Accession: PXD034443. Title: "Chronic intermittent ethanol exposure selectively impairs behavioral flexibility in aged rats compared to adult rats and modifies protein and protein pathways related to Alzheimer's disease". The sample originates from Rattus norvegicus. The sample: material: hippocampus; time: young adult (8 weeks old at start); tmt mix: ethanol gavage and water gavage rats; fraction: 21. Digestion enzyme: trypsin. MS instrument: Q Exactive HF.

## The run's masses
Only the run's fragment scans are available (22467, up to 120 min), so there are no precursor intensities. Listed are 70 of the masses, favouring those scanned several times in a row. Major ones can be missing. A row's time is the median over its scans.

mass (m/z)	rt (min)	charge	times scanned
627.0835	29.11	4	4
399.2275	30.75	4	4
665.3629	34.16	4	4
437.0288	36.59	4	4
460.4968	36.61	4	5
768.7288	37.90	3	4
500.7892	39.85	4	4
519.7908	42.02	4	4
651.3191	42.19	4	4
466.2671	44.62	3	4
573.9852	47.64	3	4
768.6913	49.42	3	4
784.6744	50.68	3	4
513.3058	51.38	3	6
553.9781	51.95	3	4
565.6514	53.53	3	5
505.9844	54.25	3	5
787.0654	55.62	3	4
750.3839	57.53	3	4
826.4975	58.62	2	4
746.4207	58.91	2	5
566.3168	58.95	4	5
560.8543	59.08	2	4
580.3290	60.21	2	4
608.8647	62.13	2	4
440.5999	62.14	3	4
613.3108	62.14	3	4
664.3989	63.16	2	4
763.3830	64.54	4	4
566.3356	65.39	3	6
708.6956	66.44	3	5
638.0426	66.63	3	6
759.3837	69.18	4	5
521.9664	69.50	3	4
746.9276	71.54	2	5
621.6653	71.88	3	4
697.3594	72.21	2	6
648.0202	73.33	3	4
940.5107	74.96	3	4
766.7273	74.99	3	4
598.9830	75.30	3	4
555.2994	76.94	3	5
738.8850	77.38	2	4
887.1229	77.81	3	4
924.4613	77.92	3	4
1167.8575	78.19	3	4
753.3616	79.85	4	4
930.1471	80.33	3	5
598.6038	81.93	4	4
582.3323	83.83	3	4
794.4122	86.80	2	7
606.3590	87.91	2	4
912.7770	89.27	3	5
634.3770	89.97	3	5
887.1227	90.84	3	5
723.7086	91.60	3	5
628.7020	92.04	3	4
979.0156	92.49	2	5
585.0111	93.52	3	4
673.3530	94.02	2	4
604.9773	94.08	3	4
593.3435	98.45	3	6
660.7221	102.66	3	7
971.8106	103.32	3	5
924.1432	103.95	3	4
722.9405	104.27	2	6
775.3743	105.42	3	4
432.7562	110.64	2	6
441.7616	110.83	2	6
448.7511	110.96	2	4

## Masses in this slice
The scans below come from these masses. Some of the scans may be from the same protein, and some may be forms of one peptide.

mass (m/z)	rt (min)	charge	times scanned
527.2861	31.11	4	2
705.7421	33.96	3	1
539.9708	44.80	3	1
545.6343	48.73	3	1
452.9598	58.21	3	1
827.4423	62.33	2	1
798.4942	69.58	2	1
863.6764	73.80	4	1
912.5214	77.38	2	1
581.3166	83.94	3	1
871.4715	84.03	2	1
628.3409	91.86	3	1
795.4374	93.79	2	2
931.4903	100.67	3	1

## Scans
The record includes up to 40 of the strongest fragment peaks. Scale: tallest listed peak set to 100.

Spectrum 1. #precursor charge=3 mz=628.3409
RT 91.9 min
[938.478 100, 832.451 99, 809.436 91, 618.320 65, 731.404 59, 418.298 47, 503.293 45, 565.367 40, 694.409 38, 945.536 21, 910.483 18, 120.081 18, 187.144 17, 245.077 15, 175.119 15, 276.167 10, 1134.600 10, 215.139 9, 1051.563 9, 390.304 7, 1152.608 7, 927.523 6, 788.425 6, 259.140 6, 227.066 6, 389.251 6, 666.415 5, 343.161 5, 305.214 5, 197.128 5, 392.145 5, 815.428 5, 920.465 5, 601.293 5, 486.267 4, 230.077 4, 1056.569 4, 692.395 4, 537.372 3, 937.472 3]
Interpreted peaks: 120.081 [imm F]; 175.119 [y1]; 187.144 [int(LT-CO)]; 197.128 [int(LT-H2O)]; 215.139 [int(LT)]; 227.066 [int(ED-H2O)]; 230.077 [int(DN)]; 245.077 [int(ED)]; 259.140 [y2-NH3]; 276.167 [y2]; 305.214 [tag ion]; 343.161 [int(LDN)]; 389.251 [y3]; 390.304 [a1]; 392.145 [int(FED)]; 418.298 [b1]; 486.267 [y4-NH3]; 503.293 [y4]; 537.372 [a2]; 565.367 [b2]; 601.293 [y5-NH3]; 618.320 [y5]; 666.415 [a3]; 694.409 [b3]; 731.404 [y6]; 809.436 [b4]; 815.428 [y7-NH3]; 832.451 [y7]; 910.483 [a5]; 920.465 [b5-H2O]; 927.523 [y8-H2O]; 938.478 [b5]; 945.536 [y8]; 1051.563 [b6]; 1056.569 [y9-H2O]; 1134.600 [b7-H2O]; 1152.608 [b7]
Proposed peptide: (tmtpro)-LFEDELTLDNLTR
Match confidence: confident
Competing matches: nothing close
Protein: Mitochondrial proton/calcium exchanger protein (Letm1, Q5XIN6)

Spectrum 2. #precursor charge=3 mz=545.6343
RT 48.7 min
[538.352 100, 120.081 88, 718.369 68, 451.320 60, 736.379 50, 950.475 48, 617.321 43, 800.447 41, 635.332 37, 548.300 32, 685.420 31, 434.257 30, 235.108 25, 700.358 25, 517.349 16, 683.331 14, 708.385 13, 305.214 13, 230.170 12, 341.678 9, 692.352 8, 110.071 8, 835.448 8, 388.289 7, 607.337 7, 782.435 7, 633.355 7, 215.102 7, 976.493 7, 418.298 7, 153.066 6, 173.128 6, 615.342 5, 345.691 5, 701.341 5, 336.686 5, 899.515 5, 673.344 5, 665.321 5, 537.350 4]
Interpreted peaks: 120.081 [imm F]; 215.102 [int(VD)]; 235.108 [int(FS)]; 305.214 [tag ion]; 434.257 [b1]; 451.320 [y1]; 538.352 [y2]; 548.300 [b2]; 607.337 [a3]; 617.321 [b3-H2O]; 635.332 [b3]; 685.420 [y3]; 708.385 [a4]; 718.369 [b4-H2O]; 736.379 [b4]; 782.435 [y4-H2O]; 800.447 [y4]; 835.448 [b5]; 899.515 [y5]; 950.475 [b6]
Proposed peptide: (tmtpro)-ENSTVDFSK(tmtpro)
Match confidence: confident
Competing matches: nothing close
Protein: Sodium-driven chloride bicarbonate exchanger (Slc4a10, Q80ZA5) (or a close relative)

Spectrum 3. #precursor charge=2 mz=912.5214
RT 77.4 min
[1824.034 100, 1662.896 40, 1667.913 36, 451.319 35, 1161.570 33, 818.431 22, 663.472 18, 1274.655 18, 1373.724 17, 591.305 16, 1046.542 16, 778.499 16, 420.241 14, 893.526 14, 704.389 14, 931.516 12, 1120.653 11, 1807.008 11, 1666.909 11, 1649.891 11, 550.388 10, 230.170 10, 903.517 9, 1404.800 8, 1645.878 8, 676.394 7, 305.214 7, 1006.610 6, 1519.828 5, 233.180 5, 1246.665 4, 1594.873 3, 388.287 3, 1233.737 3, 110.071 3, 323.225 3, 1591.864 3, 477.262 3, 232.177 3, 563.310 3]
Interpreted peaks: 305.214 [tag ion]; 420.241 [b1]; 451.319 [y1]; 477.262 [b2]; 550.388 [y2]; 563.310 [a3]; 591.305 [b3]; 663.472 [y3]; 676.394 [a4]; 704.389 [b4]; 778.499 [y4]; 818.431 [b5]; 893.526 [y5]; 903.517 [p-H2O²⁺]; 931.516 [b6]; 1006.610 [y6]; 1046.542 [b7]; 1120.653 [y7]; 1161.570 [b8]; 1233.737 [y8]; 1246.665 [a9]; 1274.655 [b9]; 1373.724 [b10]; 1404.800 [y10]; 1824.034 [p]
Proposed peptide: (tmtpro)-DGNINIDDLVK(tmtpro)
Match confidence: confident
Competing matches: nothing close
Protein: Mitochondrial proton/calcium exchanger protein (Letm1, Q5XIN6)

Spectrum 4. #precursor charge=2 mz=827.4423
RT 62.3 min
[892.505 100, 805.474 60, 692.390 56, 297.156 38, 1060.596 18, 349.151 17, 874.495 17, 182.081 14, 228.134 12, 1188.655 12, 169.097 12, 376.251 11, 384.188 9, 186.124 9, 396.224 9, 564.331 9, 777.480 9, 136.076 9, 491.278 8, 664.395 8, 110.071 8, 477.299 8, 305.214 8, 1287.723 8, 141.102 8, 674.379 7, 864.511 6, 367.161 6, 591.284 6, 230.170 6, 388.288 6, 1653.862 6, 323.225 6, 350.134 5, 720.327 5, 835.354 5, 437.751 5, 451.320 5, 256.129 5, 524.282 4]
Interpreted peaks: 136.076 [imm Y]; 141.102 [int(PA-CO)]; 169.097 [int(PA)]; 182.081 [y1]; 228.134 [int(QV)]; 256.129 [int(SPA)]; 297.156 [int(PAQ)]; 305.214 [tag ion]; 349.151 [y3-H2O]; 350.134 [y3-NH3]; 367.161 [y3]; 376.251 [b1]; 384.188 [int(SPAQ)]; 396.224 [int(PAQV)]; 477.299 [b2]; 524.282 [int(PAQVQ)]; 564.331 [b3]; 664.395 [a4]; 674.379 [b4-H2O]; 692.390 [b4]; 777.480 [a5]; 805.474 [b5]; 864.511 [a6]; 874.495 [b6-H2O]; 892.505 [b6]; 1060.596 [b8]; 1188.655 [b9]; 1287.723 [b10]
Proposed peptide: (tmtpro)-ATSQISPAQVQGY
Match confidence: confident
Competing matches: nothing close
Protein: Mitochondrial chaperone BCS1 (Bcs1l, A6JVV4)

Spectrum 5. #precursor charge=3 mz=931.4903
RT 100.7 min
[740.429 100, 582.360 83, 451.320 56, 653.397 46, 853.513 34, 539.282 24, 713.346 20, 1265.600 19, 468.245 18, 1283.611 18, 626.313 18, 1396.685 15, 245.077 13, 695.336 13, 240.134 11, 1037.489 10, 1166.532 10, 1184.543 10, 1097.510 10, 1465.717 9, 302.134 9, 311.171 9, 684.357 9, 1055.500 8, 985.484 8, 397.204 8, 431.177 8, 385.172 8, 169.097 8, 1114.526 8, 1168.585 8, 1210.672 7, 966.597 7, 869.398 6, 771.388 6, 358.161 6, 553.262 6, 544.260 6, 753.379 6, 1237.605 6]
Interpreted peaks: 169.097 [int(PA)]; 240.134 [int(PAA)]; 245.077 [int(DE)]; 302.134 [int(SVD)]; 311.171 [int(PAAA)]; 358.161 [int(DEL)]; 385.172 [int(PTGE)]; 397.204 [b4]; 431.177 [int(SVDE)]; 451.320 [y1]; 468.245 [b5]; 539.282 [b6]; 582.360 [y2]; 626.313 [b7]; 653.397 [y3]; 695.336 [b8-H2O]; 713.346 [b8]; 740.429 [y4]; 853.513 [y5]; 966.597 [y6]; 1097.510 [b12]; 1166.532 [b13-H2O]; 1184.543 [b13]; 1210.672 [y8]; 1265.600 [b14-H2O]; 1283.611 [b14]; 1396.685 [b15]; 1465.717 [b16-H2O]
Proposed peptide: LDPAAASSPTGESVISVDELISAMK(tmtpro)
Match confidence: confident
Competing matches: nothing close
Protein: Mitochondrial proton/calcium exchanger protein (Letm1, Q5XIN6)

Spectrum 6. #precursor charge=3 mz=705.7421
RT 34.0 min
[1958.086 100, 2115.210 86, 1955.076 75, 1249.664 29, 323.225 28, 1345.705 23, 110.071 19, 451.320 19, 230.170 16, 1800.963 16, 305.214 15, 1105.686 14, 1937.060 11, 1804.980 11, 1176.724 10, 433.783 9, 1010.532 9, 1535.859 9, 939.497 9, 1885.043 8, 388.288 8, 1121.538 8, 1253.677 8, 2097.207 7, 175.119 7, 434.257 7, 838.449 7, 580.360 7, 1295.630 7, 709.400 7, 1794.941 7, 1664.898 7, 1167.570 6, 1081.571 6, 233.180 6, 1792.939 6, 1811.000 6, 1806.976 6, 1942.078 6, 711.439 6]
Interpreted peaks: 305.214 [tag ion]; 433.783 [b2²⁺]; 434.257 [b1]; 451.320 [y1]; 580.360 [y2]; 709.400 [y3]; 838.449 [y4]; 939.497 [y5]; 1010.532 [y6]; 1081.571 [y7]; 1105.686 [b5]; 1176.724 [b6]; 1249.664 [y9]; 1535.859 [b9]; 1664.898 [b10]; 2115.210 [p]
Proposed peptide: (tmtpro)-EK(tmtpro)PAAATEEEK(tmtpro)
Match confidence: confident
Competing matches: nothing close
Protein: ATP-dependent RNA helicase DHX29 (Dhx29, D3ZHW0)

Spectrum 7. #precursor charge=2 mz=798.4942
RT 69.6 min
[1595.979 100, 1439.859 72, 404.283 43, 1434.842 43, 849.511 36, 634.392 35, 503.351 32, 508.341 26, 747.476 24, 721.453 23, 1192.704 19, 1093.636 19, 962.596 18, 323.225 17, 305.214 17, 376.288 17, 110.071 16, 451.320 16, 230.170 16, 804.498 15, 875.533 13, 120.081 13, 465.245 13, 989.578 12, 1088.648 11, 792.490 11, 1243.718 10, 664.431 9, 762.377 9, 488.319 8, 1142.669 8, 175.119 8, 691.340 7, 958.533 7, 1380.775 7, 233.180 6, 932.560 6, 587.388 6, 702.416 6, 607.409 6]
Interpreted peaks: 305.214 [tag ion]; 376.288 [a1]; 404.283 [b1]; 451.320 [y1]; 503.351 [b2]; 508.341 [y2]; 607.409 [y3]; 634.392 [b3]; 664.431 [y4]; 721.453 [y5]; 747.476 [b4]; 792.490 [y6]; 804.498 [b5]; 849.511 [y7]; 875.533 [b6]; 932.560 [b7]; 962.596 [y8]; 989.578 [b8]; 1088.648 [b9]; 1093.636 [y9]; 1192.704 [y10]; 1595.979 [p]
Proposed peptide: (tmtpro)-VVMLGAGGVGK(tmtpro)
Match confidence: confident
Competing matches: nothing close
Protein: GTP-binding protein Rit2 (Rit2, Q5BJQ5)

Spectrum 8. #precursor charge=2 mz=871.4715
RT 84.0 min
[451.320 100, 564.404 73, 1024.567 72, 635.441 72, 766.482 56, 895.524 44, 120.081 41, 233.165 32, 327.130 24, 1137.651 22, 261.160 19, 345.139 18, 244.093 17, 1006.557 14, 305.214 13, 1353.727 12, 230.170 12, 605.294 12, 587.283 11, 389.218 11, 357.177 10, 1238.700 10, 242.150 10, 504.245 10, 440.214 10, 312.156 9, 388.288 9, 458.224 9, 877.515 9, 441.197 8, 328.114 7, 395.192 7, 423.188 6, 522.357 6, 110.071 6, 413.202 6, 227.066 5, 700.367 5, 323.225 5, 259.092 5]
Interpreted peaks: 120.081 [imm F]; 233.165 [a2]; 242.150 [int(LQ)]; 244.093 [int(QD)]; 259.092 [int(EE)]; 261.160 [b2]; 305.214 [tag ion]; 327.130 [int(QDT-H2O)]; 345.139 [int(QDT)]; 357.177 [int(LQD)]; 389.218 [b3]; 451.320 [y1]; 458.224 [int(LQDT)]; 504.245 [b4]; 564.404 [y2]; 587.283 [b5-H2O]; 605.294 [b5]; 635.441 [y3]; 700.367 [b6-H2O]; 766.482 [y4]; 877.515 [y5-H2O]; 895.524 [y5]; 1006.557 [y6-H2O]; 1024.567 [y6]; 1137.651 [y7]; 1238.700 [y8]; 1353.727 [y9]
Proposed peptide: FLQDTIEEMALK(tmtpro)
Match confidence: confident
Competing matches: nothing close
Protein: Mitochondrial proton/calcium exchanger protein (Letm1, Q5XIN6)

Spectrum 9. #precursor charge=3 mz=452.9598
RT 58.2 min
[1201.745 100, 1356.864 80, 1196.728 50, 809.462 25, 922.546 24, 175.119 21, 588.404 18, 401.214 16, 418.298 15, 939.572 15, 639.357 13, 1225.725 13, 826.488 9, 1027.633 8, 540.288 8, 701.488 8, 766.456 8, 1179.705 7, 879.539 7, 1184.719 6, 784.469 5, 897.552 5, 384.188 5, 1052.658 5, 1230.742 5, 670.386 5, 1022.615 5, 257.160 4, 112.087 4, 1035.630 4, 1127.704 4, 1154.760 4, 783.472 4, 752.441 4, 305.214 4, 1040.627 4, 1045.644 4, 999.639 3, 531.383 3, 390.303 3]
Interpreted peaks: 112.087 [imm R-NH3]; 175.119 [y1]; 257.160 [y6³⁺]; 305.214 [tag ion]; 384.188 [y3-NH3]; 390.303 [a1]; 401.214 [y3]; 418.298 [b1]; 531.383 [b2]; 540.288 [y4-NH3]; 588.404 [b3]; 639.357 [y5-NH3]; 701.488 [b4]; 752.441 [y6-NH3]; 809.462 [y7-NH3]; 826.488 [y7]; 922.546 [y8-NH3]; 939.572 [y8]; 1356.864 [p]
Proposed peptide: (tmtpro)-LLGLVRPER
Match confidence: confident
Competing matches: nothing close
Protein: ATP-binding cassette sub-family B member 10, mitochondrial (Abcb10, Q5FVL8)

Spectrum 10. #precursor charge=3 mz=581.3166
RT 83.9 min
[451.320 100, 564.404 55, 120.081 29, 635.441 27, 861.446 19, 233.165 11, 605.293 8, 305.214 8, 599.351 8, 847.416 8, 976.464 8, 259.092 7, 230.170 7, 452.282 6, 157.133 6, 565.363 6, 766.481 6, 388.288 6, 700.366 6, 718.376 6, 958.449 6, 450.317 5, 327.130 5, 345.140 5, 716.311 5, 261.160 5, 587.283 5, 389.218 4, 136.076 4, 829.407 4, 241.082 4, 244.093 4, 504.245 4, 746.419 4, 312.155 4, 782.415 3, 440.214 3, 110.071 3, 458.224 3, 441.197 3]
The same neutral mass as scan 8, at another charge and at about the same time. Recurring here: that scan's b2, b3, b4, b5, y1, y2, y3 and y4.
Interpreted peaks: 120.081 [imm F]; 233.165 [a2]; 241.082 [int(EE-H2O)]; 244.093 [int(QD)]; 259.092 [int(EE)]; 261.160 [b2]; 305.214 [tag ion]; 327.130 [int(QDT-H2O)]; 345.140 [int(QDT)]; 389.218 [b3]; 451.320 [y1]; 458.224 [int(LQDT)]; 504.245 [b4]; 564.404 [y2]; 587.283 [b5-H2O]; 605.293 [b5]; 635.441 [y3]; 700.366 [b6-H2O]; 718.376 [b6]; 766.481 [y4]; 829.407 [b7-H2O]; 847.416 [b7]; 958.449 [b8-H2O]; 976.464 [b8]
Proposed peptide: FLQDTIEEMALK(tmtpro)
Match confidence: confident
Competing matches: nothing close
Protein: Mitochondrial proton/calcium exchanger protein (Letm1, Q5XIN6)

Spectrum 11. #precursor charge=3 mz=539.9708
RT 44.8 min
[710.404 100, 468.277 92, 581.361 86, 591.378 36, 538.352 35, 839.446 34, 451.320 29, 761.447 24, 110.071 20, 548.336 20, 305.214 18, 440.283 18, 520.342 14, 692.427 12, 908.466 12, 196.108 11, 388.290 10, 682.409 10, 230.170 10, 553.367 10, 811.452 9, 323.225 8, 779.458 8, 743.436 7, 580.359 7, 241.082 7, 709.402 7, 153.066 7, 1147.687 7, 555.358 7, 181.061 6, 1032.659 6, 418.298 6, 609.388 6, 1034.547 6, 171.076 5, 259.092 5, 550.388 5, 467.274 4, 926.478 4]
Interpreted peaks: 153.066 [int(ST(-h2o)-H2O)]; 171.076 [int(ST(-h2o))]; 241.082 [int(EE-H2O)]; 259.092 [int(EE)]; 305.214 [tag ion]; 440.283 [a1]; 451.320 [y1]; 468.277 [b1]; 520.342 [y2-H2O]; 538.352 [y2]; 553.367 [a2]; 581.361 [b2]; 591.378 [y3-H2O]; 609.388 [y3]; 682.409 [a3]; 692.427 [y4]; 710.404 [b3]; 761.447 [y5-H2O]; 779.458 [y5]; 811.452 [a4]; 839.446 [b4]; 908.466 [b5-H2O]; 926.478 [b5]
Proposed peptide: (tmtpro)-YIEEST(-h2o)ASK(tmtpro)
Match confidence: likely
Competing matches: (tmtpro)-YIEESTAS(-h2o)K(tmtpro) (unlikely)
Protein: Mitochondrial proton/calcium exchanger protein (Letm1, Q5XIN6)

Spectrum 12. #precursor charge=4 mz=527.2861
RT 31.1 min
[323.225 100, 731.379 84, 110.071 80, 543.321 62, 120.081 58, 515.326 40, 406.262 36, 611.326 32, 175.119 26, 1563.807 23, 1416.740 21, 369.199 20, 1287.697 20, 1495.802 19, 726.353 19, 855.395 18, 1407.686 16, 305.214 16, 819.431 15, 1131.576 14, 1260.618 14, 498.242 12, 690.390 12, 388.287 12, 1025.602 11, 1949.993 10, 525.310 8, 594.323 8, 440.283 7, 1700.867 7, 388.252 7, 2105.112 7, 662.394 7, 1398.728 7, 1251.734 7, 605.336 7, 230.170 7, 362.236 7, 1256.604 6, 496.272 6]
Interpreted peaks: 110.071 [imm H]; 120.081 [imm F]; 175.119 [y1]; 305.214 [tag ion]; 369.199 [y3]; 406.262 [b1]; 498.242 [y4]; 515.326 [a2]; 525.310 [b2-H2O]; 543.321 [b2]; 611.326 [y5]; 662.394 [a3]; 690.390 [b3]; 726.353 [y6]; 819.431 [b4]; 855.395 [y7]; 1251.734 [b5]; 1287.697 [y8]; 1398.728 [y9-H2O]; 1416.740 [y9]; 1495.802 [b7]; 1563.807 [y10]; 1700.867 [y11]
Proposed peptide: (tmtpro)-THFEK(tmtpro)EDLEGHR
Match confidence: confident
Competing matches: nothing close
Protein: Sodium-driven chloride bicarbonate exchanger (Slc4a10, Q80ZA5)

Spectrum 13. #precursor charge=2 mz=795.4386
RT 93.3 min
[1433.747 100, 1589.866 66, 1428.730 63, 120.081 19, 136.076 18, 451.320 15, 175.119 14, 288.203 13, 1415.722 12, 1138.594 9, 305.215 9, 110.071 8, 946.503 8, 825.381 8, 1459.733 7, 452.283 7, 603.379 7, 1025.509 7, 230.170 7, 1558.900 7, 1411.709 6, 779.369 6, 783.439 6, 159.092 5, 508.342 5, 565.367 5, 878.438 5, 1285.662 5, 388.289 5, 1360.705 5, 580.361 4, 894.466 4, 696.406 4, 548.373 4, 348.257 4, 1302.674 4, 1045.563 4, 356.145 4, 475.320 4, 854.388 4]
Interpreted peaks: 120.081 [imm F]; 136.076 [imm Y]; 175.119 [y1]; 288.203 [y2]; 305.215 [tag ion]; 452.283 [b1]; 565.367 [b2]; 696.406 [b3]; 783.439 [b4]; 894.466 [y7]; 946.503 [b5]; 1025.509 [y8]; 1138.594 [y9]; 1302.674 [b8]; 1589.866 [p]
Proposed peptide: (tmtpro)-FLMSYLNEIR
Match confidence: confident
Competing matches: nothing close
Protein: Transforming growth factor, beta receptor associated protein 1 (Tgfbrap1, A0A0G2JV19)

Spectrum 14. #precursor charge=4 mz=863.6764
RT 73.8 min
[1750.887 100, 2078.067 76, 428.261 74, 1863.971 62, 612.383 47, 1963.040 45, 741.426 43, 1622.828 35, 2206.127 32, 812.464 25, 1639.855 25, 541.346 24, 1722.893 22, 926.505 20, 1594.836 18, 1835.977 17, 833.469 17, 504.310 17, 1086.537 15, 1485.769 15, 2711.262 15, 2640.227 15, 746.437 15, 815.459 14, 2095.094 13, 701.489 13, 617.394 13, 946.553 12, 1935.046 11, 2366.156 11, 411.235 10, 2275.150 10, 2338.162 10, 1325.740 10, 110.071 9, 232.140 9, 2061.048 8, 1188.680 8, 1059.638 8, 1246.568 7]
Interpreted peaks: 110.071 [imm H]; 232.140 [y2]; 411.235 [y4-NH3]; 428.261 [y4]; 504.310 [b2]; 541.346 [y5]; 612.383 [y6]; 617.394 [b3]; 741.426 [y7]; 746.437 [b4]; 812.464 [y8]; 815.459 [b5-H2O]; 833.469 [b5]; 926.505 [y9]; 946.553 [b6]; 1059.638 [b7]; 1086.537 [y10]; 1188.680 [b8]; 1246.568 [y11]; 1325.740 [b9]; 1485.769 [b10]; 1594.836 [a11]; 1622.828 [b11]; 1722.893 [a12]; 1750.887 [b12]; 1835.977 [a13]; 1863.971 [b13]; 1935.046 [a14]; 1963.040 [b14]; 2061.048 [b15-NH3]; 2078.067 [b15]; 2206.127 [b16]; 2338.162 [a17]; 2366.156 [b17]; 2640.227 [b19]; 2711.262 [b20]
Proposed peptide: (tmtpro)-AQLESLIEHC(cam)HQLVDQC(cam)C(cam)NAEALPVGR
Match confidence: confident
Competing matches: nothing close
Protein: Sulfotransferase 4A1 (Sult4a1, P63047)

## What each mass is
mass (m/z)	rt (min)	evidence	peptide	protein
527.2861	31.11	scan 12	(tmtpro)-THFEK(tmtpro)EDLEGHR	Slc4a10
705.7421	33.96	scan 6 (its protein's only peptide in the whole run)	(tmtpro)-EK(tmtpro)PAAATEEEK(tmtpro)	Dhx29 (rests on one peptide)
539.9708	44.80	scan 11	(tmtpro)-YIEEST(-h2o)ASK(tmtpro) (site uncertain)	Letm1
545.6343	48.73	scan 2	(tmtpro)-ENSTVDFSK(tmtpro)	Slc4a10 (or a close relative)
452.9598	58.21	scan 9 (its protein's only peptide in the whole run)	(tmtpro)-LLGLVRPER	Abcb10 (rests on one peptide)
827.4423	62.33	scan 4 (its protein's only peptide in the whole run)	(tmtpro)-ATSQISPAQVQGY	Bcs1l (rests on one peptide)
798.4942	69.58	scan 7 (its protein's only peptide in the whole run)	(tmtpro)-VVMLGAGGVGK(tmtpro)	Rit2 (rests on one peptide)
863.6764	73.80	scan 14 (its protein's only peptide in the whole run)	(tmtpro)-AQLESLIEHC(cam)HQLVDQC(cam)C(cam)NAEALPVGR	Sult4a1 (rests on one peptide)
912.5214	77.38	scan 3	(tmtpro)-DGNINIDDLVK(tmtpro)	Letm1
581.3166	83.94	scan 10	FLQDTIEEMALK(tmtpro)	Letm1
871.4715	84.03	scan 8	FLQDTIEEMALK(tmtpro)	Letm1
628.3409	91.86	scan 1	(tmtpro)-LFEDELTLDNLTR	Letm1
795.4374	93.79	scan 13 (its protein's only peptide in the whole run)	(tmtpro)-FLMSYLNEIR	Tgfbrap1 (rests on one peptide)
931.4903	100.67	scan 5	LDPAAASSPTGESVISVDELISAMK(tmtpro)	Letm1

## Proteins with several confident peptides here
- Scans 1, 3, 5, 8, 10 and 11: 5 peptides of Mitochondrial proton/calcium exchanger protein (Letm1, Q5XIN6). These scans cover residues 262-273, 310-322, 597-605, 634-658 and 680-690 of its 739 residues.
- Scans 2 and 12: 2 peptides of Sodium-driven chloride bicarbonate exchanger (Slc4a10, Q80ZA5). These scans cover residues 35-46 and 277-285 of its 1117 residues. 1 of the peptides could also come from a close relative.